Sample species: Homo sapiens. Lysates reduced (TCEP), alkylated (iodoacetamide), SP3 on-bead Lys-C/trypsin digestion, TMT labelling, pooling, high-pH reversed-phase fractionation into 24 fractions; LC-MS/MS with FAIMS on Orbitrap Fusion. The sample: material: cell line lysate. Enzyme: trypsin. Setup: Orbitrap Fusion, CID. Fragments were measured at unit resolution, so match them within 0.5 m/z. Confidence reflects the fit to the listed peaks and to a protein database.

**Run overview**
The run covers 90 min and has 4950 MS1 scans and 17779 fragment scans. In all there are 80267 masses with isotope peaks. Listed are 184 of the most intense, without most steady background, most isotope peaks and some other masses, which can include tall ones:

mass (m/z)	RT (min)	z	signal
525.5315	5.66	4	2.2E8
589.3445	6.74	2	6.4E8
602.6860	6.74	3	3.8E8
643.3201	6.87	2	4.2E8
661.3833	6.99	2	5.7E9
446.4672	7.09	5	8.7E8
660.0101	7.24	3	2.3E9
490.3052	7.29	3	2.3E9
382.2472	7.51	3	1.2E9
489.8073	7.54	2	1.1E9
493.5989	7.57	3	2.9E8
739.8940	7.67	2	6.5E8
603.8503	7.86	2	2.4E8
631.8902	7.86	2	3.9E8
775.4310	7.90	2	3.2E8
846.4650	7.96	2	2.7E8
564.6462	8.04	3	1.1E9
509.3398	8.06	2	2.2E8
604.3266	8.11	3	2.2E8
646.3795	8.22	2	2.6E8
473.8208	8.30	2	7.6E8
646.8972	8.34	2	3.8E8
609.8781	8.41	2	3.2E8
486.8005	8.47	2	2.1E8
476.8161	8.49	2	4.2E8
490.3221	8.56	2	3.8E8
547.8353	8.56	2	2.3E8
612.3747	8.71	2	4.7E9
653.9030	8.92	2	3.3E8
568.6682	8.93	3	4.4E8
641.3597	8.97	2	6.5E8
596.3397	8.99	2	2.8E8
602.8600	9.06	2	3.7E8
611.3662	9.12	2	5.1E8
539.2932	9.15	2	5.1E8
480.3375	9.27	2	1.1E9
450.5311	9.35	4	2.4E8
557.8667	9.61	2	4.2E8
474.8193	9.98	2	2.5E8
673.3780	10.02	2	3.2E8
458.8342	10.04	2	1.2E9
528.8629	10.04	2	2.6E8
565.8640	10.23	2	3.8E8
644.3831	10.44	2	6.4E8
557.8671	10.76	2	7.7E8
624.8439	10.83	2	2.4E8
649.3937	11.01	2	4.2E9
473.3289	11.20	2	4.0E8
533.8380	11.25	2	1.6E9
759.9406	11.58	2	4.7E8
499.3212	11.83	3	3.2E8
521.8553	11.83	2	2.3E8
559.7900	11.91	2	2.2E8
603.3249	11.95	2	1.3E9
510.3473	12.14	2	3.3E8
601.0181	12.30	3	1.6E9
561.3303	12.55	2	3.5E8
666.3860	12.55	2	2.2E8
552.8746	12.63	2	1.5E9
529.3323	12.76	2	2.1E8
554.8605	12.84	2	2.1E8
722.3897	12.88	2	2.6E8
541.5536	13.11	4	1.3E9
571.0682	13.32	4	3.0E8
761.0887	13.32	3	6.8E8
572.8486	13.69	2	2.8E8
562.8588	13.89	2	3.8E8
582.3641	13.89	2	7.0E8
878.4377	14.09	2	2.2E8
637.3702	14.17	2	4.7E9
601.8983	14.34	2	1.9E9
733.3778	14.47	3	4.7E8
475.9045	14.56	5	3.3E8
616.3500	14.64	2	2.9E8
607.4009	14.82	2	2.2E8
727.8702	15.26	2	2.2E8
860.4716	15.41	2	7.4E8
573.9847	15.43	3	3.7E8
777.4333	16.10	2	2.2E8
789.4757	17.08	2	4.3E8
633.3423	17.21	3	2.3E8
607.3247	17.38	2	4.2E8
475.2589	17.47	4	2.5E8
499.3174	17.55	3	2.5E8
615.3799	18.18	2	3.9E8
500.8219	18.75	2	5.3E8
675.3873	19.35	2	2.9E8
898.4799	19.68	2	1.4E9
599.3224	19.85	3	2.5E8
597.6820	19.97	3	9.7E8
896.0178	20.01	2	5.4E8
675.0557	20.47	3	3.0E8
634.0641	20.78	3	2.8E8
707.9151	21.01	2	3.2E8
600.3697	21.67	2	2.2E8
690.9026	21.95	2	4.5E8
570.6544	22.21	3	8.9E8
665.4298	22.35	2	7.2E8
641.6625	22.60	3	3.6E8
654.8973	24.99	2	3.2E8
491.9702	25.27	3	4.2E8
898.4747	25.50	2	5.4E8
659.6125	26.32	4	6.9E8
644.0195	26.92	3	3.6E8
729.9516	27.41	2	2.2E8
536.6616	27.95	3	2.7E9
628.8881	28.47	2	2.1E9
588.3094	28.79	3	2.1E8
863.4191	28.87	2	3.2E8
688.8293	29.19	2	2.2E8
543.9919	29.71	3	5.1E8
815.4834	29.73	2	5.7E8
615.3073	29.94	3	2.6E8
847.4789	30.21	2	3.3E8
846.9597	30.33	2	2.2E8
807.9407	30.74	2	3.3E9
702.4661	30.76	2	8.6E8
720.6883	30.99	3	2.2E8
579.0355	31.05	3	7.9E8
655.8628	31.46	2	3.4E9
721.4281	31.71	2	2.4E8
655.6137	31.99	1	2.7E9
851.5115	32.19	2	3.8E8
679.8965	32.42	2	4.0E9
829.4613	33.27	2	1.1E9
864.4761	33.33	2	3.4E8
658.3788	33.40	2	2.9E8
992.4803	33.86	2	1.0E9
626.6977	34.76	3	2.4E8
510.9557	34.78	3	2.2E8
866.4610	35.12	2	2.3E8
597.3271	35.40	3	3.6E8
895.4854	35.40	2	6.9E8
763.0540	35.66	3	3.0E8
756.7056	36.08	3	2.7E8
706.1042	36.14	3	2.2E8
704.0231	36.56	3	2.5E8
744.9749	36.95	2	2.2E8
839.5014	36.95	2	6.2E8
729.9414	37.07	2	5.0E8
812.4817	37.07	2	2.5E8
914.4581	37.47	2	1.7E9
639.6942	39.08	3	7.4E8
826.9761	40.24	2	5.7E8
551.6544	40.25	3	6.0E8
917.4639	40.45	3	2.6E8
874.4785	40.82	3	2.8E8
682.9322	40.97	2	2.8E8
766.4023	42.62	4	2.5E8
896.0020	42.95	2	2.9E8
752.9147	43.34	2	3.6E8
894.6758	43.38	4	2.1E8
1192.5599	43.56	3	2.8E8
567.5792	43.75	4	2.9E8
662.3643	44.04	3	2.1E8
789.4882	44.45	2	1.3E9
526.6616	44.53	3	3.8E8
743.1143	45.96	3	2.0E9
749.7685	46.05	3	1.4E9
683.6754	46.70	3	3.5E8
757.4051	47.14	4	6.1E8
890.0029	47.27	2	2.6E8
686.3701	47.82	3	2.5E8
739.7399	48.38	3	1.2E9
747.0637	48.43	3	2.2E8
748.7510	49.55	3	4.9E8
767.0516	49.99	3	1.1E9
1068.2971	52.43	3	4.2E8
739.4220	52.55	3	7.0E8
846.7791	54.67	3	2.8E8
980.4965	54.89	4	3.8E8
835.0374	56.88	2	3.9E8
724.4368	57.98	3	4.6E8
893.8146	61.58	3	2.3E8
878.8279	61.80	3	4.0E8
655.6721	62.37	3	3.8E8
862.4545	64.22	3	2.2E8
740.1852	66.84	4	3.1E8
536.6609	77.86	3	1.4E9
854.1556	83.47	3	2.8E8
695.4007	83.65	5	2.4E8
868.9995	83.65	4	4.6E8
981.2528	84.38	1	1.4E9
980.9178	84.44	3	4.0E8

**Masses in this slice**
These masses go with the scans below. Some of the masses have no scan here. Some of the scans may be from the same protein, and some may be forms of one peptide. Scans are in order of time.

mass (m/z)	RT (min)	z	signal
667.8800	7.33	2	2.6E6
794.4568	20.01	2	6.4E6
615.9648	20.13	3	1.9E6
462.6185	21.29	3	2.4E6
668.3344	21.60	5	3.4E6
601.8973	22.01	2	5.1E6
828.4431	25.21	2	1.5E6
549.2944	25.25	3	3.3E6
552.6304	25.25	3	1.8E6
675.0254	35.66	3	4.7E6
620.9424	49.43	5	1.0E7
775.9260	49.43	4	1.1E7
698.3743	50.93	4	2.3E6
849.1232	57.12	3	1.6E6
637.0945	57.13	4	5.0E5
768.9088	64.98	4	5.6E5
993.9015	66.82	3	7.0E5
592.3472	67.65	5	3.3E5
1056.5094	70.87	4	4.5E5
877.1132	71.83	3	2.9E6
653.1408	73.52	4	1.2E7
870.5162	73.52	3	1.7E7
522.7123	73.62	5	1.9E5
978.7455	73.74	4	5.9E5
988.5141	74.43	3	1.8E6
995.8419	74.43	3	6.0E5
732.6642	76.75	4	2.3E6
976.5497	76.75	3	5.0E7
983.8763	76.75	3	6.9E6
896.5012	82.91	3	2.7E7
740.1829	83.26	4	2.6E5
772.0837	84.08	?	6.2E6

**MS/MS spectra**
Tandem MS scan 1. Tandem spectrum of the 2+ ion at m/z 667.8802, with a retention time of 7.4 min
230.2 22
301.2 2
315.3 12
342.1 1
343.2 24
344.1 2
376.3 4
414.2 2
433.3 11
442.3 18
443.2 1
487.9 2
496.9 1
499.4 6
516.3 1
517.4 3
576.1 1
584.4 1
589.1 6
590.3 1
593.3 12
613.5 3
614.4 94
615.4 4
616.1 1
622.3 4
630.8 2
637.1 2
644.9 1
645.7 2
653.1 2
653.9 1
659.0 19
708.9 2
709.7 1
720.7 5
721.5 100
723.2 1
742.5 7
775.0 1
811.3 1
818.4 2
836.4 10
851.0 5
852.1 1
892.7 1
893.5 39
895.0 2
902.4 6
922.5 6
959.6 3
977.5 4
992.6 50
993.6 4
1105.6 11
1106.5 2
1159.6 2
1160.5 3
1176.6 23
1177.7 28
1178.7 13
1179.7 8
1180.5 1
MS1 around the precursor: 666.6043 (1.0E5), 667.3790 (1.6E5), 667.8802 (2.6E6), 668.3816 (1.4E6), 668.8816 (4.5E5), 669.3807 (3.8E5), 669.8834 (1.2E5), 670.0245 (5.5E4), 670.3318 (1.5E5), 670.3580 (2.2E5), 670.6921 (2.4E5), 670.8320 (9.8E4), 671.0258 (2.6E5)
Match: [TMT6plex]-IVGDGAC[Carbamidomethyl]GK[TMT6plex]
Est. probability: 99%
From: Transforming protein RhoA (RHOA, P61586) (or a close relative)
Identified fragments: 376.3 -> y1+, 433.3 -> y2+, 593.3 -> y3+, 721.5 -> y5+, 836.4 -> y6+, 893.5 -> y7+, 992.6 -> y8+, 343.2 -> b1+, 442.3 -> b2+, 499.4 -> b3+, 614.4 -> b4+, 742.5 -> b6+, 902.4 -> b7+, 959.6 -> b8+, 315.3 -> a1+, 414.2 -> a2+, 659.0 -> precursor-H2O++, 443.2 -> b2+ 13C, 615.4 -> b4+ 13C, 993.6 -> y8+ 13C

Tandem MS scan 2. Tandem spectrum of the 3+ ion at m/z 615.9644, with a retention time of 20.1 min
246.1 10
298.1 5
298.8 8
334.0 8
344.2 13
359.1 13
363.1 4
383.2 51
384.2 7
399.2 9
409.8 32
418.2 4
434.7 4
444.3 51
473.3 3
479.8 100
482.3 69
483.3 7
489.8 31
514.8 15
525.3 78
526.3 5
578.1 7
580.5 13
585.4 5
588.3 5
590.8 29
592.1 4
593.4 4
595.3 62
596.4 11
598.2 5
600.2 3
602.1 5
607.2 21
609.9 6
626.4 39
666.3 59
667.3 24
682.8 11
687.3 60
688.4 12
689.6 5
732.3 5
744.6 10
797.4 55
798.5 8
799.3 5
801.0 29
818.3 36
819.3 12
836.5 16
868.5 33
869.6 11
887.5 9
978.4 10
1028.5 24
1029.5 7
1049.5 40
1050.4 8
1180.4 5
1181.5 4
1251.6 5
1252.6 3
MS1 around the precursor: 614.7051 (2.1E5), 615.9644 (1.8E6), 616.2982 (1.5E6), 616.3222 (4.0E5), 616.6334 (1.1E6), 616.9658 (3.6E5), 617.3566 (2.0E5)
Match: [TMT6plex]-EPC[Carbamidomethyl]AMC[Carbamidomethyl]AMALVHAR
Est. probability: 99%
From: Probable inactive tRNA-specific adenosine deaminase-like protein 3 (ADAT3, Q96EY9)
Identified fragments: 246.1 -> y2+, 383.2 -> y3+, 482.3 -> y4+, 595.3 -> y5+, 298.1 -> y5++, 666.3 -> y6+, 334.0 -> y6++, 797.4 -> y7+, 399.2 -> y7++, 868.5 -> y8+, 434.7 -> y8++, 1028.5 -> y9+, 514.8 -> y9++, 580.5 -> y10++, 744.6 -> y13++, 359.1 -> b1+, 687.3 -> b4+, 818.3 -> b5+, 409.8 -> b5++, 978.4 -> b6+, 489.8 -> b6++, 1049.5 -> b7+, 525.3 -> b7++, 1180.4 -> b8+, 590.8 -> b8++, 1251.6 -> b9+, 626.4 -> b9++, 682.8 -> b10++, 732.3 -> b11++, 801.0 -> b12++, 836.5 -> b13++, 598.2 -> b3-H2O+, 588.3 -> a3+, 384.2 -> y3+ 13C, 483.3 -> y4+ 13C, 596.4 -> y5+ 13C, 667.3 -> y6+ 13C, 688.4 -> b4+ 13C, 798.5 -> y7+ 13C, 819.3 -> b5+ 13C, 869.6 -> y8+ 13C, 1029.5 -> y9+ 13C, 1050.4 -> b7+ 13C, 1181.5 -> b8+ 13C, 1252.6 -> b9+ 13C

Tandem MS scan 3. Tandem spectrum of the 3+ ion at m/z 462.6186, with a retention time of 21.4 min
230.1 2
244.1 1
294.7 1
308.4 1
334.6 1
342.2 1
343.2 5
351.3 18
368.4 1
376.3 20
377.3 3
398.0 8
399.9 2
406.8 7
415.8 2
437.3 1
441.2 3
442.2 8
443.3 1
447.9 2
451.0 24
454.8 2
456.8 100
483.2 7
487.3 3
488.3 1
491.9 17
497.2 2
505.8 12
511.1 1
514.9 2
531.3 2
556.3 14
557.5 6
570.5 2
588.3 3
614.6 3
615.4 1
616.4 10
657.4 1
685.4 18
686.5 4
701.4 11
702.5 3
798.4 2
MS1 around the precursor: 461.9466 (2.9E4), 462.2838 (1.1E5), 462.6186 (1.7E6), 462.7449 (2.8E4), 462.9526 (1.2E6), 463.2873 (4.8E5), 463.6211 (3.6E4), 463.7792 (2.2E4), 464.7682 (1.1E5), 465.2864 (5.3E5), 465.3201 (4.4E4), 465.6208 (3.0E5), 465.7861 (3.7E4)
Match: [TMT6plex]-LVNELT[Dehydrated]EK[TMT6plex]
Est. probability: 65%
Also possible: [TMT6plex]-LVNELTE[Dehydrated]K[TMT6plex] - 20%
From: Kinectin (KTN1, Q86UP2)
Identified fragments (top candidate): 376.3 -> y1+, 588.3 -> y3+, 701.4 -> y4+, 351.3 -> y4++, 442.2 -> b2+, 556.3 -> b3+, 685.4 -> b4+, 441.2 -> b6++, 505.8 -> b7++, 487.3 -> y2-H2O+, 406.8 -> y5-H2O++, 456.8 -> precursor-H2O+++, 377.3 -> y1+ 13C, 443.3 -> b2+ 13C, 488.3 -> y2-H2O+ 13C, 557.5 -> b3+ 13C, 686.5 -> b4+ 13C, 702.5 -> y4+ 13C

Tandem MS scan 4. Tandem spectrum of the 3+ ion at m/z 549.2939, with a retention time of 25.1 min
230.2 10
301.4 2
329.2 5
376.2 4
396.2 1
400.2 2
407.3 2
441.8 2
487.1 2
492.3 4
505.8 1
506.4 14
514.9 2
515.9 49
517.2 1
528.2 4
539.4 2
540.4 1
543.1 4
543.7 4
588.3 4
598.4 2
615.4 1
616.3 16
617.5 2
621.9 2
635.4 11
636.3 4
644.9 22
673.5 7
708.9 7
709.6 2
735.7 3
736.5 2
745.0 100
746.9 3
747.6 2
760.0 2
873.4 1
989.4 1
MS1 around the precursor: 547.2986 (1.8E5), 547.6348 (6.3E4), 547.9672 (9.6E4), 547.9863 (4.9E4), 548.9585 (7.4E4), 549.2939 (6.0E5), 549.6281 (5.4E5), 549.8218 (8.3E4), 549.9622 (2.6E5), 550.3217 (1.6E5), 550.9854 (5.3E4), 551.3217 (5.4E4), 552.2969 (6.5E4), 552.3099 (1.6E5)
Match: [TMT6plex]-AVSEIMEMQK[TMT6plex] + a sodium ion in place of a proton (+21.982 Da) (site open)
Est. probability: 90%
From: Isoform 4 of Inhibitor of nuclear factor kappa-B kinase-interacting protein (IKBIP, Q70UQ0-4)
Identified fragments: 376.2 -> y1+, 635.4 -> y3+, 515.9 -> y6++, 673.5 -> y9++, 301.4 -> b1+, 400.2 -> b2+, 616.3 -> b4+, 506.4 -> b7++, 617.5 -> b4+ 13C, 636.3 -> y3+ 13C

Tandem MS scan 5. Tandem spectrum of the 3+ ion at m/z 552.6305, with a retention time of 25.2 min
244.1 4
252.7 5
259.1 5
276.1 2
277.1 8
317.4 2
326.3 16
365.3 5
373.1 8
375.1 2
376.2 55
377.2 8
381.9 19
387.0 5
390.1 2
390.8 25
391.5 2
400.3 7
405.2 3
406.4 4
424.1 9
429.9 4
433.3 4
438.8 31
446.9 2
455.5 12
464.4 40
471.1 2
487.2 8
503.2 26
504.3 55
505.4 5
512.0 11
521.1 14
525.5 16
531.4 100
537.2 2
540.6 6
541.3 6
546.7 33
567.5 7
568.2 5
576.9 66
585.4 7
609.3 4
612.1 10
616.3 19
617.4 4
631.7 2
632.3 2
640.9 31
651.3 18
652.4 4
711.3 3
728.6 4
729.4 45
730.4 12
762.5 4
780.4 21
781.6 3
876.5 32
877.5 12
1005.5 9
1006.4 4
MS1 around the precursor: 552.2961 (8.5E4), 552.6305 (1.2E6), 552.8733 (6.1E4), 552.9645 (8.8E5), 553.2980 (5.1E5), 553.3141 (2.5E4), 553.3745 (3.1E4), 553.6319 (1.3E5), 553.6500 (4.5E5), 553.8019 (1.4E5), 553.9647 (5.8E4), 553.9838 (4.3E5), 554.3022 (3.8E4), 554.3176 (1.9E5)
Relative to scan 4, the neutral mass is about 10.01 Da heavier. The peaks in common include scan 4's b2+, b4+ and y1+. Moved by the same mass, divided by the ion's charge: that scan's y6++ to 521.1.
Match: [TMT6plex]-AVSEIM[Oxidation]EM[Oxidation]QK[TMT6plex]
Est. probability: 99%
From: Isoform 4 of Inhibitor of nuclear factor kappa-B kinase-interacting protein (IKBIP, Q70UQ0-4)
Identified fragments: 376.2 -> y1+, 504.3 -> y2+, 252.7 -> y2++, 651.3 -> y3+, 326.3 -> y3++, 780.4 -> y4+, 390.8 -> y4++, 464.4 -> y5++, 521.1 -> y6++, 585.4 -> y7++, 400.3 -> b2+, 616.3 -> b4+, 729.4 -> b5+, 365.3 -> b5++, 876.5 -> b6+, 438.8 -> b6++, 1005.5 -> b7+, 503.2 -> b7++, 576.9 -> b8++, 640.9 -> b9++, 546.7 -> precursor-H2O+++, 377.2 -> y1+ 13C, 505.4 -> y2+ 13C, 617.4 -> b4+ 13C, 652.4 -> y3+ 13C, 730.4 -> b5+ 13C, 781.6 -> y4+ 13C, 877.5 -> b6+ 13C, 1006.4 -> b7+ 13C

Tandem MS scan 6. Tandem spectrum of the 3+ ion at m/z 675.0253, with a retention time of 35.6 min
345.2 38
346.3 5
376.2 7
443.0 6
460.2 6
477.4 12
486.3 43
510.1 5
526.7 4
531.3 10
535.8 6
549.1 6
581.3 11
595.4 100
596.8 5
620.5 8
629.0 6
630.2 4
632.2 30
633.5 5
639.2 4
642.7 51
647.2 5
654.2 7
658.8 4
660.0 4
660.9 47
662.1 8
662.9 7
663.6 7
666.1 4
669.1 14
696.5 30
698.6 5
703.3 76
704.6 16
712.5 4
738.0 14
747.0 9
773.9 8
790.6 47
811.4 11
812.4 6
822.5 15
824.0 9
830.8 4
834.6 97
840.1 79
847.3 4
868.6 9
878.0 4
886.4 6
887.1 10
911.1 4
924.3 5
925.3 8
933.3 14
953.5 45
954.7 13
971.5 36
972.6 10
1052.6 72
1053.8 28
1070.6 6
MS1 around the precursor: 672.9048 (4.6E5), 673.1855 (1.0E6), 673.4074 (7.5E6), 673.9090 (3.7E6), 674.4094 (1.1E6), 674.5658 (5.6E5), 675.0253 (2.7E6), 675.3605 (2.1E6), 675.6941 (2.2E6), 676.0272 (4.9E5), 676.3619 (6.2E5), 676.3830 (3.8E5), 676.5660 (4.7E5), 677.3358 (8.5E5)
Match: [TMT6plex]-NIYGLYVHMATADGLR
Est. probability: 99%
From: Neutral alpha-glucosidase AB (GANAB, Q14697)
Identified fragments: 345.2 -> y3+, 460.2 -> y4+, 531.3 -> y5+, 632.2 -> y6+, 703.3 -> y7+, 834.6 -> y8+, 971.5 -> y9+, 486.3 -> y9++, 1070.6 -> y10+, 535.8 -> y10++, 620.5 -> b3+, 790.6 -> b5+, 953.5 -> b6+, 1052.6 -> b7+, 595.4 -> b8++, 660.9 -> b9++, 696.5 -> b10++, 747.0 -> b11++, 840.1 -> b13++, 868.6 -> b14++, 925.3 -> b15++, 738.0 -> b11-H2O++, 477.4 -> y9-H2O++ or b6++, 669.1 -> precursor-H2O+++, 954.7 -> b6+ 13C, 972.6 -> y9+ 13C, 1053.8 -> b7+ 13C

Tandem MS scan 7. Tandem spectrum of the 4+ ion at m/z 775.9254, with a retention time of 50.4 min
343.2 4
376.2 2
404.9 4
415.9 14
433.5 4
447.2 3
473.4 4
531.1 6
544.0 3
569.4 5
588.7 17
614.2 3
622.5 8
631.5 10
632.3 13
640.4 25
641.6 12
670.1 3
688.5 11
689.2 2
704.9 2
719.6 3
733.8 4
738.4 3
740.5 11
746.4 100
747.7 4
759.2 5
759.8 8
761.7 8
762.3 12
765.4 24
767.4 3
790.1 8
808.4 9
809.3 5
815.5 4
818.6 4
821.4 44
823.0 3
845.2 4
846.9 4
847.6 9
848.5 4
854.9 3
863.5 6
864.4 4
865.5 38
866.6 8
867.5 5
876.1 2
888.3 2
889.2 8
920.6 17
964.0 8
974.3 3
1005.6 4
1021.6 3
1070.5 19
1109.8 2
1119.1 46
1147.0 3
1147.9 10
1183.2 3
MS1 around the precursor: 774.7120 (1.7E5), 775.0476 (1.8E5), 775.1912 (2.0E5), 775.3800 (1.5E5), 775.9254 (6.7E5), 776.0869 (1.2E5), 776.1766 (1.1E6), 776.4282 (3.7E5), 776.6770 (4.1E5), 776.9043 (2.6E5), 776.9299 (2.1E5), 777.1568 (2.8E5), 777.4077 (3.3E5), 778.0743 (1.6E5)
Match: [TMT6plex]-IPEAPAGPPSDFGLFLSDDDPK[TMT6plex]K[TMT6plex]
Est. probability: 99%
From: Talin-1 (TLN1, Q9Y490)
Identified fragments: 376.2 -> y1+, 415.9 -> y3++, 588.7 -> y6++, 632.3 -> y7++, 688.5 -> y8++, 762.3 -> y9++, 1070.5 -> y15++, 746.4 -> y16+++, 765.4 -> y17+++, 821.4 -> y19+++, 343.2 -> b1+, 569.4 -> b3+, 640.4 -> b4+, 808.4 -> b6+, 865.5 -> b7+, 631.5 -> b11++, 704.9 -> b12++, 790.1 -> b14++, 863.5 -> b15++, 964.0 -> b17++, 622.5 -> b4-H2O+ or b11-H2O++, 641.6 -> b4+ 13C, 809.3 -> b6+ 13C, 866.6 -> b7+ 13C

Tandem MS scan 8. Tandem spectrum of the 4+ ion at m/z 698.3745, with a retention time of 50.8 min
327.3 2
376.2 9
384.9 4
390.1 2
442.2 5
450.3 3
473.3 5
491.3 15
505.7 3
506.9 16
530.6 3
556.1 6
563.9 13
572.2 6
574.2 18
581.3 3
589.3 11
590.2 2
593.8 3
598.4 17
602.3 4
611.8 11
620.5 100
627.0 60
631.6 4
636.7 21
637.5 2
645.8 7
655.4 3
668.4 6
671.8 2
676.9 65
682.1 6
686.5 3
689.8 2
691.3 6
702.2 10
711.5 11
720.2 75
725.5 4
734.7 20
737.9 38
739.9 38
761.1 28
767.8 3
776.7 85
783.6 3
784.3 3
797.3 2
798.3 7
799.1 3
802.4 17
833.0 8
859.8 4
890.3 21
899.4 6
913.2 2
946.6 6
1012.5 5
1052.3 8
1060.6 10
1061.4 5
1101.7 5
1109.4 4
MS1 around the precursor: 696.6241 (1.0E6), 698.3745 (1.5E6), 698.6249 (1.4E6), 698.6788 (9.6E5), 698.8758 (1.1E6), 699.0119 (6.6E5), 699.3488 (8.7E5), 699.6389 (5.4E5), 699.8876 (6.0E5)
Match: [TMT6plex]-C[Carbamidomethyl]PSPPMINLISVGGQHQGVFGLPR
Est. probability: 99%
From: Palmitoyl-protein thioesterase 1 (PPT1, P50897)
Identified fragments: 442.2 -> y4+, 589.3 -> y5+, 598.4 -> y11++, 627.0 -> y12++, 720.2 -> y14++, 776.7 -> y15++, 833.0 -> y16++, 890.3 -> y17++, 946.6 -> y18++, 1060.6 -> y20++, 739.9 -> y21+++, 390.1 -> b1+, 574.2 -> b3+, 899.4 -> b6+, 1012.5 -> b7+, 506.9 -> b7++, 563.9 -> b8++, 620.5 -> b9++, 1101.7 -> b19++, 761.1 -> b12-H2O++, 590.2 -> y5+ 13C

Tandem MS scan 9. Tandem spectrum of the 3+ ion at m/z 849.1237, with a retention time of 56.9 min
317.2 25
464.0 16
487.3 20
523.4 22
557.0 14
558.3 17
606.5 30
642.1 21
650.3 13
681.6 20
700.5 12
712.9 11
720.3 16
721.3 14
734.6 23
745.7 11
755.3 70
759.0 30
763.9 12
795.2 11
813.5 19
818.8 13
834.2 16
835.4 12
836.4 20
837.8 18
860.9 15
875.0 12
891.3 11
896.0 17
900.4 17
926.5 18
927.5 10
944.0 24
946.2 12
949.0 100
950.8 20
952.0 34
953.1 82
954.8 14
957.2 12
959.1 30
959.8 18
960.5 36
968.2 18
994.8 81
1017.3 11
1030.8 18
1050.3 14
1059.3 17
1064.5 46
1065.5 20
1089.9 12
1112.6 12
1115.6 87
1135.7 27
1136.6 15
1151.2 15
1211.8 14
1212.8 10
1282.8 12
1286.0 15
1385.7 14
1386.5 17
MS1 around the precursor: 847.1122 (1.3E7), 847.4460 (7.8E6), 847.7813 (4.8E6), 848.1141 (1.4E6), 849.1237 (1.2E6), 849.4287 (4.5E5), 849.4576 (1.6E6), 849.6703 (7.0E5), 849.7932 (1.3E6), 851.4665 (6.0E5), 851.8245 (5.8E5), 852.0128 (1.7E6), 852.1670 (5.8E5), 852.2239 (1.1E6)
Match: [TMT6plex]-SAIAQLLGEVAQGNENYAGIAAR
Est. probability: 99%
From: Talin-1 (TLN1, Q9Y490)
Identified fragments: 487.3 -> y5+, 558.3 -> y6+, 1135.7 -> y11+, 700.5 -> b5+, 813.5 -> b6+, 926.5 -> b7+, 1112.6 -> b9+, 1211.8 -> b10+, 606.5 -> b10++, 1282.8 -> b11+, 642.1 -> b11++, 734.6 -> b13++, 994.8 -> b17++, 317.2 -> y3+ or b1+, 1115.6 -> y22++ or b20++, 927.5 -> b7+ 13C, 1136.6 -> y11+ 13C, 1212.8 -> b10+ 13C

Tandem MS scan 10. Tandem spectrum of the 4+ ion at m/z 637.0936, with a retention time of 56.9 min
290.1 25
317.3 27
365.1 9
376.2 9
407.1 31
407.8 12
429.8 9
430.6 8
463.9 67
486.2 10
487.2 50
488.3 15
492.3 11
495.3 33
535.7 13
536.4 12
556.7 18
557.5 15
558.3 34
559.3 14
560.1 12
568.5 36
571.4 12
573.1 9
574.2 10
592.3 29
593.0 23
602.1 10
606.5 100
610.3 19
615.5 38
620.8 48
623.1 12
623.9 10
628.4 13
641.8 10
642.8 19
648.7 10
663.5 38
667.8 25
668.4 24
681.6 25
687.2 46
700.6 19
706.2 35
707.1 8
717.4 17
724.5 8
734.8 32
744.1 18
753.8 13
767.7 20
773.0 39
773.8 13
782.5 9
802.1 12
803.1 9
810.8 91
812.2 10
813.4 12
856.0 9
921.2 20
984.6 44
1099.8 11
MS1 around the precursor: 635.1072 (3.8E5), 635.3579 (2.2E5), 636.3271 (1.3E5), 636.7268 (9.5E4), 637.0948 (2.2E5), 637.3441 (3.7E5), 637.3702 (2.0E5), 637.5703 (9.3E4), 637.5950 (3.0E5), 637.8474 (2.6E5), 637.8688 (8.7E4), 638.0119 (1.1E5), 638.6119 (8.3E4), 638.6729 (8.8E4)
Same neutral mass as scan 9, at another charge and at about the same time. Recurring here: that scan's b5+, b6+, b13++, y5+ and y6+.
Match: [TMT6plex]-SAIAQLLGEVAQGNENYAGIAAR
Est. probability: 90%
From: Talin-1 (TLN1, Q9Y490)
Identified fragments: 487.2 -> y5+, 558.3 -> y6+, 568.5 -> y11++, 667.8 -> y13++, 717.4 -> y14++, 810.8 -> y16++, 700.6 -> b5+, 813.4 -> b6+, 706.2 -> b12++, 734.8 -> b13++, 856.0 -> b15++, 317.3 -> y3+ or b1+, 488.3 -> y5+ 13C, 559.3 -> y6+ 13C

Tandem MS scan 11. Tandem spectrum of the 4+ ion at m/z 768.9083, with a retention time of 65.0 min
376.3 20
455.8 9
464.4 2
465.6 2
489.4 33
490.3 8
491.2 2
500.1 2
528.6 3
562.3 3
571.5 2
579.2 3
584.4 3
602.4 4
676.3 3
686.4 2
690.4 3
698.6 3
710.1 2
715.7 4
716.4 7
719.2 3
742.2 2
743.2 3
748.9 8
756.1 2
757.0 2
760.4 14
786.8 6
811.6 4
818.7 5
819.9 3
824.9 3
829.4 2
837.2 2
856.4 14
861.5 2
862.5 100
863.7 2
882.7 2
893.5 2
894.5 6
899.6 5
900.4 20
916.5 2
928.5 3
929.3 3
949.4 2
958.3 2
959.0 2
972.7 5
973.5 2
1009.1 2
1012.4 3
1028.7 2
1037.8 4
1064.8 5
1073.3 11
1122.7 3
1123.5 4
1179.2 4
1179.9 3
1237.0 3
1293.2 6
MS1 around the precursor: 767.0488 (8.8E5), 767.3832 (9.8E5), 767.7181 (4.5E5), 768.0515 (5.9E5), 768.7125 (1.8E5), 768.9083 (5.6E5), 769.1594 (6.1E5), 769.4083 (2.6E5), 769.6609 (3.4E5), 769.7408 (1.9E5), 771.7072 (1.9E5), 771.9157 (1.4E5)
Match: [TMT6plex]-IIQNTEAGTEDYEDLTQALNLIK[TMT6plex] + a sodium ion in place of a proton (+21.982 Da) (site open)
Est. probability: 90%
From: Rho guanine nucleotide exchange factor 18 (ARHGEF18, Q6ZSZ5)
Identified fragments: 376.3 -> y1+, 489.4 -> y2+, 602.4 -> y3+, 716.4 -> y4+, 829.4 -> y5+, 690.4 -> y10++, 1073.3 -> y17++, 928.5 -> b6+, 1122.7 -> b18++, 455.8 -> b6-H2O++, 900.4 -> y6+ or a6+, 490.3 -> y2+ 13C

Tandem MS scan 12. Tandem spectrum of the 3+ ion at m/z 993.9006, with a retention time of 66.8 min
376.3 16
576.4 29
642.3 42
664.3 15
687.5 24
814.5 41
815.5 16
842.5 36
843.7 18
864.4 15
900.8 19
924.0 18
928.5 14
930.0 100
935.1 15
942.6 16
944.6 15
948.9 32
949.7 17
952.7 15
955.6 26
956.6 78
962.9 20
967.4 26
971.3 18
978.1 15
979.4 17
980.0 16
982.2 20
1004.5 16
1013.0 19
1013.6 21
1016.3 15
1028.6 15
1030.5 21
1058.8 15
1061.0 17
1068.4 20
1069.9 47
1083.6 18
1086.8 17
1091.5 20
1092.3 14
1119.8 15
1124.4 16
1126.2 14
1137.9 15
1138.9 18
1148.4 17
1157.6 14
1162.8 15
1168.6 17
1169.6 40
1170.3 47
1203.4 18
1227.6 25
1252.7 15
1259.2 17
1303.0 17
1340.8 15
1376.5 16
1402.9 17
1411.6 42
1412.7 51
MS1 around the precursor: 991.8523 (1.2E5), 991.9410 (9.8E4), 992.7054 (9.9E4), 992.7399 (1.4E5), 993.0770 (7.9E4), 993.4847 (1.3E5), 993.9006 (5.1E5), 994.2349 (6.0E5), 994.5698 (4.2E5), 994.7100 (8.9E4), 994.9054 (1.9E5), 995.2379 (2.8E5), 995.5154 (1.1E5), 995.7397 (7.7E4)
Match: none found

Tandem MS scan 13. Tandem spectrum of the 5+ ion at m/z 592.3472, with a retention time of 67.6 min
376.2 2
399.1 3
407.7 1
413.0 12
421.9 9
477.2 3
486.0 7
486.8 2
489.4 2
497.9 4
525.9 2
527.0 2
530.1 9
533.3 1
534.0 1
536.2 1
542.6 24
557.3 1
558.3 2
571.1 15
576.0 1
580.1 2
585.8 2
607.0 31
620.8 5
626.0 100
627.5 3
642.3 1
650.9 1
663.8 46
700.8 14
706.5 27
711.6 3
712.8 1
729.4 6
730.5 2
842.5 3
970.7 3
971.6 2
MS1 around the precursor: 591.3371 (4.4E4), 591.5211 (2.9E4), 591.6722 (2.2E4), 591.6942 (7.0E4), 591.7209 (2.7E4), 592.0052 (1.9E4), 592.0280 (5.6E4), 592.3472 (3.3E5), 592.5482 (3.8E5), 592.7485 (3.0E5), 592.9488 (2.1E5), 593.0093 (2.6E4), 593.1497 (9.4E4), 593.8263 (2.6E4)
Match: [TMT6plex]-ALLDSLQLGPDSLTVHLIHEVTK[TMT6plex]
Est. probability: 99%
From: Neutral alpha-glucosidase AB (GANAB, Q14697)
Identified fragments: 477.2 -> y2+, 607.0 -> y14+++, 626.0 -> y15+++, 663.8 -> y16+++, 706.5 -> y17+++, 729.4 -> b5+, 542.6 -> b8++, 571.1 -> b9++, 558.3 -> y3-H2O+, 530.1 -> y12-H2O+++, 421.9 -> y5++ or b6++, 730.5 -> b5+ 13C

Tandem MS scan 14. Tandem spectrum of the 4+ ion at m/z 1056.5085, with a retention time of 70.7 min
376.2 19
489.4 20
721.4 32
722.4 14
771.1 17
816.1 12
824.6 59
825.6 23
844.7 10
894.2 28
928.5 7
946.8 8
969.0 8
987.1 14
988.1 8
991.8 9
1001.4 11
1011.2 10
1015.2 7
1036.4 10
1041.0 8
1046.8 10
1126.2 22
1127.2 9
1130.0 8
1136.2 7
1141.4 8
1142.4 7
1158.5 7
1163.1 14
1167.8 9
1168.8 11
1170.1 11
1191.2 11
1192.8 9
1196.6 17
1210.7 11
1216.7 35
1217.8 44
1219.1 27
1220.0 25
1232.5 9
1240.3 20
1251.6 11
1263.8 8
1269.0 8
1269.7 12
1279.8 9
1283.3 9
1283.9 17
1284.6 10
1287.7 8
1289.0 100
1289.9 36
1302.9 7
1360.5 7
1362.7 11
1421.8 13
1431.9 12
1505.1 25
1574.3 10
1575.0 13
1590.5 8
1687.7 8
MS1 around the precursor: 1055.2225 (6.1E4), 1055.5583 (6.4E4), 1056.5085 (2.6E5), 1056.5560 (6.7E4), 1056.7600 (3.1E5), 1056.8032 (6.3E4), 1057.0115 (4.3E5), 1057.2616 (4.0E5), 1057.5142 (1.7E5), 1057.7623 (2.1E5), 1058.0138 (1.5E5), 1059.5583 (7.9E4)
Match: [TMT6plex]-SYDNYEGSAPNLFVWNDMNEPSVFNGPEVTMLK[TMT6plex]
Est. probability: 90%
From: Neutral alpha-glucosidase AB (GANAB, Q14697)
Identified fragments: 376.2 -> y1+, 489.4 -> y2+, 721.4 -> y4+, 1046.8 -> y7+, 1217.8 -> y9+, 824.6 -> y13++, 1126.2 -> y18++, 1219.1 -> y19++, 1269.0 -> y20++, 1001.4 -> b6+, 1216.7 -> b9+, 771.1 -> b12++, 1687.7 -> b13+, 894.2 -> b14++, 1289.0 -> b20++, 1279.8 -> b20-H2O++, 722.4 -> y4+ 13C

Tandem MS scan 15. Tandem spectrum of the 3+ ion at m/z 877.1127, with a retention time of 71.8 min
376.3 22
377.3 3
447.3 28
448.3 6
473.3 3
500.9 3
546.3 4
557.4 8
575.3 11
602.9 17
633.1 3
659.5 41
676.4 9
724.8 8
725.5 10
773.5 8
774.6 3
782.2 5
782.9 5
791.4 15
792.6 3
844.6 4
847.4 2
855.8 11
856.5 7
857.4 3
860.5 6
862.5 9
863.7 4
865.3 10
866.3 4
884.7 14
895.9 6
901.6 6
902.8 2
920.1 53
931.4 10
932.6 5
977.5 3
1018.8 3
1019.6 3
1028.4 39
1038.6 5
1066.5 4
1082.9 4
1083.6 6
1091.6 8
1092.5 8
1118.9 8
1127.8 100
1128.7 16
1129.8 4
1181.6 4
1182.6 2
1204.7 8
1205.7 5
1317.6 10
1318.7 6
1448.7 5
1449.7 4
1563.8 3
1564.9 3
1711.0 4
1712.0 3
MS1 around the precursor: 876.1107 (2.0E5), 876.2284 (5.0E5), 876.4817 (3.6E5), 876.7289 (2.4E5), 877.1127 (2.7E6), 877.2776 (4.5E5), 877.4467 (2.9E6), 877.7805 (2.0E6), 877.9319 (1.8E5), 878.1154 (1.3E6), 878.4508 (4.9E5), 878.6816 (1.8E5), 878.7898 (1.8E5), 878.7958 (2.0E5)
Match: [TMT6plex]-TASEELAC[Carbamidomethyl]LLMDFGADTQAK[TMT6plex]
Est. probability: 99%
From: Ankyrin repeat and SOCS box protein 9 (ASB9, Q96DX5)
Identified fragments: 376.3 -> y1+, 447.3 -> y2+, 575.3 -> y3+, 676.4 -> y4+, 791.4 -> y5+, 862.5 -> y6+, 1066.5 -> y8+, 1181.6 -> y9+, 860.5 -> b6+, 931.4 -> b7+, 1091.6 -> b8+, 1204.7 -> b9+, 602.9 -> b9++, 1317.6 -> b10+, 659.5 -> b10++, 1448.7 -> b11+, 724.8 -> b11++, 1563.8 -> b12+, 1711.0 -> b13+, 855.8 -> b13++, 884.7 -> b14++, 920.1 -> b15++, 977.5 -> b16++, 1028.4 -> b17++, 1127.8 -> b19++, 773.5 -> b12-H2O++ or y5-H2O+, 377.3 -> y1+ 13C, 448.3 -> y2+ 13C, 792.6 -> y5+ 13C, 1182.6 -> y9+ 13C, 1205.7 -> b9+ 13C, 1318.7 -> b10+ 13C, 1449.7 -> b11+ 13C, 1564.9 -> b12+ 13C, 1712.0 -> b13+ 13C

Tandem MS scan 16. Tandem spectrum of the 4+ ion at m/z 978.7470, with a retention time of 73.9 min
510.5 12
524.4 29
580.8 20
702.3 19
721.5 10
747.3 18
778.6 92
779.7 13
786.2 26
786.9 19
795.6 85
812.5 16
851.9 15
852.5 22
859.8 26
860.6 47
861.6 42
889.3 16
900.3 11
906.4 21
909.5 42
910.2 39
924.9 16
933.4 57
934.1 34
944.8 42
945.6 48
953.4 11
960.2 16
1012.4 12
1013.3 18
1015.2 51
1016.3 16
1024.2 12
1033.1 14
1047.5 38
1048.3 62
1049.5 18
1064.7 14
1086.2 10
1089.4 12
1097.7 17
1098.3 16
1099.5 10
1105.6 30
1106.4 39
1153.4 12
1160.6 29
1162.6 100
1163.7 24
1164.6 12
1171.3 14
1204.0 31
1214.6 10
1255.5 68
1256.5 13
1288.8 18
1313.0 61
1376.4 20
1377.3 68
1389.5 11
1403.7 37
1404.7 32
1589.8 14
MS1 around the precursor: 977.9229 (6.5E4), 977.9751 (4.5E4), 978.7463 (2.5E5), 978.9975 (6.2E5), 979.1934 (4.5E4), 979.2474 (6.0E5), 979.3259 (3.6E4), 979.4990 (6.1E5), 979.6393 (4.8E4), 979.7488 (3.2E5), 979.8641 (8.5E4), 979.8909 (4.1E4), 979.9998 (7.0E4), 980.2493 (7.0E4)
Match: [TMT6plex]-TESSLNWLQDPAFVASAYIPESLGSLQGDDDK[TMT6plex]
Est. probability: 99%
From: Semaphorin-4B (SEMA4B, Q9NPR2)
Identified fragments: 721.5 -> y4+, 778.6 -> y5+, 906.4 -> y6+, 510.5 -> y7++, 1106.4 -> y8+, 1589.8 -> y13+, 795.6 -> y13++, 933.4 -> y15++, 1012.4 -> y17++, 1048.3 -> y18++, 1097.7 -> y19++, 1171.3 -> y20++, 1255.5 -> y22++, 1313.0 -> y23++, 747.3 -> b5+, 1047.5 -> b7+, 1160.6 -> b8+, 1288.8 -> b9+, 1024.2 -> b17++, 1105.6 -> b18++, 1162.6 -> b19++, 1015.2 -> b17-H2O++, 1153.4 -> b19-H2O++, 1403.7 -> b10+ or b24++, 779.7 -> y5+ 13C

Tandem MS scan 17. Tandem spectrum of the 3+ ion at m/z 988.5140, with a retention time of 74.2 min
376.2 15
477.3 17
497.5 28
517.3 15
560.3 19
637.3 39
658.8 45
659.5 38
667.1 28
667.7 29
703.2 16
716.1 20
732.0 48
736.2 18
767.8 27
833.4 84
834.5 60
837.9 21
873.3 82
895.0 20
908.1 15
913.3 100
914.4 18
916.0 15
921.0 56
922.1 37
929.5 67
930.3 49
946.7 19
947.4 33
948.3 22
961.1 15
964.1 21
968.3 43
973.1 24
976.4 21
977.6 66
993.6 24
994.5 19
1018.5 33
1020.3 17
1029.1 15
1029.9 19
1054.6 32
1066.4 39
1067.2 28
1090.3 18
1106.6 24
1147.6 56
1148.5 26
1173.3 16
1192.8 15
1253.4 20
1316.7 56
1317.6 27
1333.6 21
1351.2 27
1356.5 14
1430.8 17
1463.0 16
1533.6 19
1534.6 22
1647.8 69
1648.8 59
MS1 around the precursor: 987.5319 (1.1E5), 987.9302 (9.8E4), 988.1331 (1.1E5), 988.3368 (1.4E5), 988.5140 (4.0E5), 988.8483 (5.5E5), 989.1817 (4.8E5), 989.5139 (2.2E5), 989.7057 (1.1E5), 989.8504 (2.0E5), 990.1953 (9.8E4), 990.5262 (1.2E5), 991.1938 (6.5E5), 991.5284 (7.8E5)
Match: [TMT6plex]-C[Carbamidomethyl]LSIMLAEWEANPLIC[Carbamidomethyl]PVC[Carbamidomethyl]TK[TMT6plex]
Est. probability: 99%
From: RPA-interacting protein (RPAIN, Q86UA6)
Identified fragments: 376.2 -> y1+, 477.3 -> y2+, 637.3 -> y3+, 833.4 -> y5+, 993.6 -> y6+, 497.5 -> y6++, 1106.6 -> y7+, 1316.7 -> y9+, 658.8 -> y9++, 1430.8 -> y10+, 716.1 -> y10++, 703.2 -> b4+, 947.4 -> b6+, 1018.5 -> b7+, 1147.6 -> b8+, 1333.6 -> b9+, 732.0 -> b10++, 1533.6 -> b11+, 767.8 -> b11++, 1647.8 -> b12+, 873.3 -> b13++, 1066.4 -> b16++, 929.5 -> b14++ or b6-H2O+, 948.3 -> b6+ 13C, 994.5 -> y6+ 13C, 1148.5 -> b8+ 13C, 1317.6 -> y9+ 13C, 1534.6 -> b11+ 13C, 1648.8 -> b12+ 13C

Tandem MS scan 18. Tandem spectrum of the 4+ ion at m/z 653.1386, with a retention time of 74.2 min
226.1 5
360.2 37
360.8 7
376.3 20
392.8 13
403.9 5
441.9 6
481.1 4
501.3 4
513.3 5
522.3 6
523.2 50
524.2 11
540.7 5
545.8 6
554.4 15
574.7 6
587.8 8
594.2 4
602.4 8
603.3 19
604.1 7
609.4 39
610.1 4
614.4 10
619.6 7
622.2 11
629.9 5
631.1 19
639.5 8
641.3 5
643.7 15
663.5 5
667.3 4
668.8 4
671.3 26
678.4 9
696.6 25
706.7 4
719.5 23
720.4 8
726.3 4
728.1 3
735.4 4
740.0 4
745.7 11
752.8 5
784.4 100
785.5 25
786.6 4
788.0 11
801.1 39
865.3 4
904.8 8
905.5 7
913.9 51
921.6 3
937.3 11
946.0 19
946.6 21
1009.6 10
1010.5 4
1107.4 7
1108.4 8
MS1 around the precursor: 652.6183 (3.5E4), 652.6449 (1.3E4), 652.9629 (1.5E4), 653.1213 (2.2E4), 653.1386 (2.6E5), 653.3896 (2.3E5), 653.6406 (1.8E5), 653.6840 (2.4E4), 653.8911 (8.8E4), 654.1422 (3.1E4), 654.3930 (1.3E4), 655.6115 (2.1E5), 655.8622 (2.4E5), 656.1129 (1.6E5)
Match: [TMT6plex]-SAILGLPQPLLELNDSPVFK[TMT6plex]
Est. probability: 99%
From: Exportin-5 (XPO5, Q9HAV4)
Identified fragments: 376.3 -> y1+, 523.2 -> y2+, 719.5 -> y4+, 403.9 -> y5++, 921.6 -> y6+, 639.5 -> y9++, 801.1 -> y12++, 913.9 -> y14++, 501.3 -> b3+, 614.4 -> b4+, 671.3 -> b5+, 784.4 -> b6+, 392.8 -> b6++, 1009.6 -> b8+, 788.0 -> b13++, 946.0 -> b16++, 360.2 -> a2+, 524.2 -> y2+ 13C, 720.4 -> y4+ 13C, 785.5 -> b6+ 13C, 1010.5 -> b8+ 13C

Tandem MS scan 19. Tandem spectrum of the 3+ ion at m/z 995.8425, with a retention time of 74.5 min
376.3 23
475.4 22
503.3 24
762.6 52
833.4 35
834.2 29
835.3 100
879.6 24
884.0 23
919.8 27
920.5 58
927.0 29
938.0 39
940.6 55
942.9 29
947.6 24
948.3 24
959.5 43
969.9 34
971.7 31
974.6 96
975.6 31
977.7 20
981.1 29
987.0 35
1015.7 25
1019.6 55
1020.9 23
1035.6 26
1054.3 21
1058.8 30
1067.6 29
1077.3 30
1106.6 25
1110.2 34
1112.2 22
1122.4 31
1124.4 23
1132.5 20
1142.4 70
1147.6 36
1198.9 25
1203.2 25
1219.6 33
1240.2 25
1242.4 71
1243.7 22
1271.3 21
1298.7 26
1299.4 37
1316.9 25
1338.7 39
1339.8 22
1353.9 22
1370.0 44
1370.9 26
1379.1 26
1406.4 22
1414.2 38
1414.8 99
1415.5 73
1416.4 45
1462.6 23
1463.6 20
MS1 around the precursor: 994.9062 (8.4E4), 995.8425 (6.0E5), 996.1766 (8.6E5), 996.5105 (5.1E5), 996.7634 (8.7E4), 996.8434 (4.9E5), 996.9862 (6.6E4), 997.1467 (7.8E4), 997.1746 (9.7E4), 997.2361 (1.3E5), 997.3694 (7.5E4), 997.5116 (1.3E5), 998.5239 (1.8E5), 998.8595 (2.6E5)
Match: not identified

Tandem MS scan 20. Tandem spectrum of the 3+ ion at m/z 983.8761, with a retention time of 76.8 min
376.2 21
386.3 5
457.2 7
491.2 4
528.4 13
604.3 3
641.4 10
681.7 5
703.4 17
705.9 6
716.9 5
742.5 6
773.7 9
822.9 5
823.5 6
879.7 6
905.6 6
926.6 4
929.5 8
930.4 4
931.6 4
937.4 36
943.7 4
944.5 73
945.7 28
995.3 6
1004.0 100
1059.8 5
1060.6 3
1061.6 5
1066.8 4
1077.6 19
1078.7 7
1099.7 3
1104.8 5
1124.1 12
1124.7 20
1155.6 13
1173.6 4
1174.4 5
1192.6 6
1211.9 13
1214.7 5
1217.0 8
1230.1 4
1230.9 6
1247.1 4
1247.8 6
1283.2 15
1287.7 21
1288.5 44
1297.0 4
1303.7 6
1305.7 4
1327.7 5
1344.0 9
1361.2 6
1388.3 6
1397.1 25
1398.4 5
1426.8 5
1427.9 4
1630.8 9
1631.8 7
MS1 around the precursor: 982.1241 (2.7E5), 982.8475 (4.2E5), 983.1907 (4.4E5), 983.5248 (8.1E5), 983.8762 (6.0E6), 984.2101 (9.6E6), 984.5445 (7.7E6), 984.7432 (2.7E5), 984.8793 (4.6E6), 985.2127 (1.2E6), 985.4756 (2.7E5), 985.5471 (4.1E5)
Match: [TMT6plex]-GVAALTSDPAVQAIVLDTASDVLDK[TMT6plex] with a sodium ion in place of a proton (+21.982 Da); the site is not settled
Est. probability: 90%
From: Talin-1 (TLN1, Q9Y490)
Identified fragments: 376.2 -> y1+, 491.2 -> y2+, 604.3 -> y3+, 703.4 -> y4+, 905.6 -> y6+, 1077.6 -> y8+, 1214.7 -> y9+, 1327.7 -> y10+, 1426.8 -> y11+, 1004.0 -> y17++, 1104.8 -> y19++, 1155.6 -> y20++, 1211.9 -> y21++, 1247.1 -> y22++, 386.3 -> b2+, 457.2 -> b3+, 528.4 -> b4+, 641.4 -> b5+, 742.5 -> b6+, 944.5 -> b8+, 705.9 -> b13++, 937.4 -> b17++, 1066.8 -> b20++, 1124.1 -> b21++, 1173.6 -> b22++, 1230.1 -> b23++, 1287.7 -> b24++, 926.6 -> b8-H2O+, 945.7 -> b8+ 13C, 1078.7 -> y8+ 13C, 1427.9 -> y11+ 13C

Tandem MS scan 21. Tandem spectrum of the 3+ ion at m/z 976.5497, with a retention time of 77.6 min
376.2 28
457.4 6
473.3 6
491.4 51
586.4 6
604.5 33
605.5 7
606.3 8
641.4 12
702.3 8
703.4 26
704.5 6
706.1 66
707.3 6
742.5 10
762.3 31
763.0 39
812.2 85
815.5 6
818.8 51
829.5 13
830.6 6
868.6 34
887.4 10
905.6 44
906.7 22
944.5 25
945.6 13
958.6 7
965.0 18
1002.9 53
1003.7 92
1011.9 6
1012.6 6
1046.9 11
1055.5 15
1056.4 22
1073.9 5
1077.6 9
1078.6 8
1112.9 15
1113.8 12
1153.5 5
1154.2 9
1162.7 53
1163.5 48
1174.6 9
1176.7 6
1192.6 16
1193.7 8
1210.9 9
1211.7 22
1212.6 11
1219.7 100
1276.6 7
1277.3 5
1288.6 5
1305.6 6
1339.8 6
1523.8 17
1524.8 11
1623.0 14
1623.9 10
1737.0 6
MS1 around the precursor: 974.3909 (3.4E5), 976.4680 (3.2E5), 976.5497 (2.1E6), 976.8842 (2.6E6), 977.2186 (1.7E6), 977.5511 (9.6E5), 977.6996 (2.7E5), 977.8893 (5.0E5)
Against scan 20, the neutral mass is about 21.98 Da lighter. Recurring here: scan 20's b8+, b13++, y1+, y2+, y3+, y4+, y6+ and y8+. Shifted by that mass, divided by the ion's charge: that scan's b20++ to 1055.5, b22++ to 1162.7, b24++ to 1276.6, y9+ to 1192.6, y10+ to 1305.6.
Match: [TMT6plex]-GVAALTSDPAVQAIVLDTASDVLDK[TMT6plex]
Est. probability: 99%
From: Talin-1 (TLN1, Q9Y490)
Identified fragments: 376.2 -> y1+, 491.4 -> y2+, 604.5 -> y3+, 703.4 -> y4+, 818.8 -> y5+, 905.6 -> y6+, 1077.6 -> y8+, 1192.6 -> y9+, 1305.6 -> y10+, 457.4 -> b3+, 641.4 -> b5+, 742.5 -> b6+, 829.5 -> b7+, 944.5 -> b8+, 1211.7 -> b11+, 1339.8 -> b12+, 706.1 -> b13++, 1523.8 -> b14+, 762.3 -> b14++, 1623.0 -> b15+, 812.2 -> b15++, 868.6 -> b16++, 1055.5 -> b20++, 1162.7 -> b22++, 1276.6 -> b24++, 473.3 -> y2-H2O+, 586.4 -> y3-H2O+, 887.4 -> y6-H2O+, 958.6 -> y7-H2O+, 1174.6 -> y9-H2O+, 1046.9 -> b20-H2O++, 1112.9 -> b21++ or b10+, 605.5 -> y3+ 13C, 704.5 -> y4+ 13C, 830.6 -> b7+ 13C, 906.7 -> y6+ 13C, 945.6 -> b8+ 13C, 1078.6 -> y8+ 13C, 1212.6 -> b11+ 13C, 1524.8 -> b14+ 13C, 1623.9 -> b15+ 13C

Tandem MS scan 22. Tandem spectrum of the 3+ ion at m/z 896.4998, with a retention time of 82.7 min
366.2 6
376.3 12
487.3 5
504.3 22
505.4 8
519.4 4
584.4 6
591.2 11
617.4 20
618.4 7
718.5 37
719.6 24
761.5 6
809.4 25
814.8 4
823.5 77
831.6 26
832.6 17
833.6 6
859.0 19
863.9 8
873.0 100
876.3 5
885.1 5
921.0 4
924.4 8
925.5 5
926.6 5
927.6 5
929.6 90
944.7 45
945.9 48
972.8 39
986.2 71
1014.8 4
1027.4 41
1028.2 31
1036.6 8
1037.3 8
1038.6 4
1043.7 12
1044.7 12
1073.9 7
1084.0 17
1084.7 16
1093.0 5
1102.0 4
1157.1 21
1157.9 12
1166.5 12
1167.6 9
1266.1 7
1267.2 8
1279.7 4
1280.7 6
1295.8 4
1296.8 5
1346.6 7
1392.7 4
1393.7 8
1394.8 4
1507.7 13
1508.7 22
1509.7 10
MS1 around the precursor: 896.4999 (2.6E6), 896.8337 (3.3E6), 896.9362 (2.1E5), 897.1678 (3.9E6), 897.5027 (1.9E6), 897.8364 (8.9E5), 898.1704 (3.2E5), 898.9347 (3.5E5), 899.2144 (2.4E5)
Match: [TMT6plex]-EC[Carbamidomethyl]ANGYLELLDHVLLTLQK[TMT6plex]
Est. probability: 99%
From: Talin-1 (TLN1, Q9Y490)
Identified fragments: 376.3 -> y1+, 504.3 -> y2+, 617.4 -> y3+, 718.5 -> y4+, 831.6 -> y5+, 944.7 -> y6+, 1043.7 -> y7+, 591.2 -> y8++, 1295.8 -> y9+, 924.4 -> b6+, 1037.3 -> b7+, 1166.5 -> b8+, 1279.7 -> b9+, 1392.7 -> b10+, 1507.7 -> b11+, 1157.1 -> b18++, 487.3 -> y2-NH3+, 926.6 -> y6-H2O+, 927.6 -> y6-NH3+, 1084.0 -> b17-H2O++ or b17-NH3++, 505.4 -> y2+ 13C, 618.4 -> y3+ 13C, 832.6 -> y5+ 13C, 925.5 -> b6+ 13C, 1167.6 -> b8+ 13C

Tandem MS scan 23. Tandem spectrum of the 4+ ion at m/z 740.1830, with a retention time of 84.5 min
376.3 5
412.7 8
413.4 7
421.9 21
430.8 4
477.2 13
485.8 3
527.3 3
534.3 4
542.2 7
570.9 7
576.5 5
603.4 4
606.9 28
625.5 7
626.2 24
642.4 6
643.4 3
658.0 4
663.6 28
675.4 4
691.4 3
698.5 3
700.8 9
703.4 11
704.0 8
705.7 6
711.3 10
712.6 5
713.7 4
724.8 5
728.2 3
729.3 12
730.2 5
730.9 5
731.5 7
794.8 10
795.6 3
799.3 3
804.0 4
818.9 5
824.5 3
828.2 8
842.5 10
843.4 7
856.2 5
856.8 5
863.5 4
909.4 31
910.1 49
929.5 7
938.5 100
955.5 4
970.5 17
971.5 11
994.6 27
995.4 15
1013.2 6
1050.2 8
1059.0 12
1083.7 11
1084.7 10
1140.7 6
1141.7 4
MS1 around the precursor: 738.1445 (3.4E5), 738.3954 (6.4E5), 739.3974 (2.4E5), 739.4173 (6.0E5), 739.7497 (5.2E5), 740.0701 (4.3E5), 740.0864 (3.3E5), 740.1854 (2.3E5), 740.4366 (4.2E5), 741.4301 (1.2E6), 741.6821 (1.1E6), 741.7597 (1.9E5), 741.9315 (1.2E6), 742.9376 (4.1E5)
The same neutral mass as scan 13, at another charge, but 17 min later. Shared peaks include that scan's b5+, y2+, y14+++ and y16+++.
Match: [TMT6plex]-ALLDSLQLGPDSLTVHLIHEVTK[TMT6plex]
Est. probability: 99%
From: Neutral alpha-glucosidase AB (GANAB, Q14697)
Identified fragments: 376.3 -> y1+, 477.2 -> y2+, 576.5 -> y3+, 955.5 -> y6+, 703.4 -> y10++, 909.4 -> y14++, 606.9 -> y14+++, 994.6 -> y16++, 663.6 -> y16+++, 527.3 -> b3+, 642.4 -> b4+, 729.3 -> b5+, 970.5 -> b7+, 1083.7 -> b8+, 1140.7 -> b9+, 421.9 -> y5++ or b6++, 711.3 -> b5-H2O+ or b12-H2O++, 842.5 -> y5+ or b6+, 938.5 -> y15++ or y6-NH3+, 1059.0 -> y17++ or b18++, 643.4 -> b4+ 13C, 730.2 -> b5+ 13C, 971.5 -> b7+ 13C, 1084.7 -> b8+ 13C, 1141.7 -> b9+ 13C

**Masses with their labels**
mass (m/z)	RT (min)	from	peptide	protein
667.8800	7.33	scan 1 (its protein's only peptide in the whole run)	[TMT6plex]-IVGDGAC[Carbamidomethyl]GK[TMT6plex]	RHOA (or a close relative) (rests on one peptide)
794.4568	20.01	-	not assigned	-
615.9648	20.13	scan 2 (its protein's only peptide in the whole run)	[TMT6plex]-EPC[Carbamidomethyl]AMC[Carbamidomethyl]AMALVHAR	ADAT3 (rests on one peptide)
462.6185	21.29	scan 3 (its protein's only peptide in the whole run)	[TMT6plex]-LVNELT[Dehydrated]EK[TMT6plex] (site uncertain)	KTN1 (rests on one peptide)
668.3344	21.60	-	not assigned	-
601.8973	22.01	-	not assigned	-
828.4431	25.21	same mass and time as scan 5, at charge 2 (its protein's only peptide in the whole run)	[TMT6plex]-AVSEIM[Oxidation]EM[Oxidation]QK[TMT6plex]	IKBIP (rests on one peptide)
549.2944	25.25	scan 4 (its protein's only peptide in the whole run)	[TMT6plex]-AVSEIMEMQK[TMT6plex] plus a sodium ion in place of a proton (+21.982 Da), site not determined	IKBIP (rests on one peptide)
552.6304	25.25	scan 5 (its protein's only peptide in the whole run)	[TMT6plex]-AVSEIM[Oxidation]EM[Oxidation]QK[TMT6plex]	IKBIP (rests on one peptide)
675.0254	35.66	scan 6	[TMT6plex]-NIYGLYVHMATADGLR	GANAB
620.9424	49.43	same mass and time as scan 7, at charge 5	[TMT6plex]-IPEAPAGPPSDFGLFLSDDDPK[TMT6plex]K[TMT6plex]	TLN1
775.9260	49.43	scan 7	[TMT6plex]-IPEAPAGPPSDFGLFLSDDDPK[TMT6plex]K[TMT6plex]	TLN1
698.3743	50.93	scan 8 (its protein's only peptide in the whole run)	[TMT6plex]-C[Carbamidomethyl]PSPPMINLISVGGQHQGVFGLPR	PPT1 (rests on one peptide)
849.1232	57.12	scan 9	[TMT6plex]-SAIAQLLGEVAQGNENYAGIAAR	TLN1
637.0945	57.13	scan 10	[TMT6plex]-SAIAQLLGEVAQGNENYAGIAAR	TLN1
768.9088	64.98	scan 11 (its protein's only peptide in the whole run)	[TMT6plex]-IIQNTEAGTEDYEDLTQALNLIK[TMT6plex] with a sodium ion in place of a proton (+21.982 Da); the site is not settled	ARHGEF18 (rests on one peptide)
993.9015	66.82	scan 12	not assigned	-
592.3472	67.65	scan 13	[TMT6plex]-ALLDSLQLGPDSLTVHLIHEVTK[TMT6plex]	GANAB
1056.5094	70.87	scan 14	[TMT6plex]-SYDNYEGSAPNLFVWNDMNEPSVFNGPEVTMLK[TMT6plex]	GANAB
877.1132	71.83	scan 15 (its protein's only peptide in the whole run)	[TMT6plex]-TASEELAC[Carbamidomethyl]LLMDFGADTQAK[TMT6plex]	ASB9 (rests on one peptide)
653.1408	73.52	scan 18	[TMT6plex]-SAILGLPQPLLELNDSPVFK[TMT6plex]	XPO5
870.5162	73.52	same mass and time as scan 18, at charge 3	[TMT6plex]-SAILGLPQPLLELNDSPVFK[TMT6plex]	XPO5
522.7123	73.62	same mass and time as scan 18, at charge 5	[TMT6plex]-SAILGLPQPLLELNDSPVFK[TMT6plex]	XPO5
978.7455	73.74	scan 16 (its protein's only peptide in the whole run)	[TMT6plex]-TESSLNWLQDPAFVASAYIPESLGSLQGDDDK[TMT6plex]	SEMA4B (rests on one peptide)
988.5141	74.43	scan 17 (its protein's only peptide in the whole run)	[TMT6plex]-C[Carbamidomethyl]LSIMLAEWEANPLIC[Carbamidomethyl]PVC[Carbamidomethyl]TK[TMT6plex]	RPAIN (rests on one peptide)
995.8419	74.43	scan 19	not assigned	-
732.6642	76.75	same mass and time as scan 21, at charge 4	[TMT6plex]-GVAALTSDPAVQAIVLDTASDVLDK[TMT6plex]	TLN1
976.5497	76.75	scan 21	[TMT6plex]-GVAALTSDPAVQAIVLDTASDVLDK[TMT6plex]	TLN1
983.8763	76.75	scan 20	[TMT6plex]-GVAALTSDPAVQAIVLDTASDVLDK[TMT6plex] with a sodium ion in place of a proton (+21.982 Da); the site is not settled	TLN1
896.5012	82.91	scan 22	[TMT6plex]-EC[Carbamidomethyl]ANGYLELLDHVLLTLQK[TMT6plex]	TLN1
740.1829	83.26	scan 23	[TMT6plex]-ALLDSLQLGPDSLTVHLIHEVTK[TMT6plex]	GANAB
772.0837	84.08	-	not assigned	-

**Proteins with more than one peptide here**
- Scans 6, 13, 14 and 23: 3 peptides of Neutral alpha-glucosidase AB (GANAB, Q14697). These scans cover residues 62-84, 526-558 and 573-588 of its 944 residues.
- Scans 7, 9, 10, 20, 21 and 22: 4 peptides of Talin-1 (TLN1, Q9Y490). These scans cover residues 36-58, 1100-1122, 1137-1161 and 2242-2260 of its 2541 residues.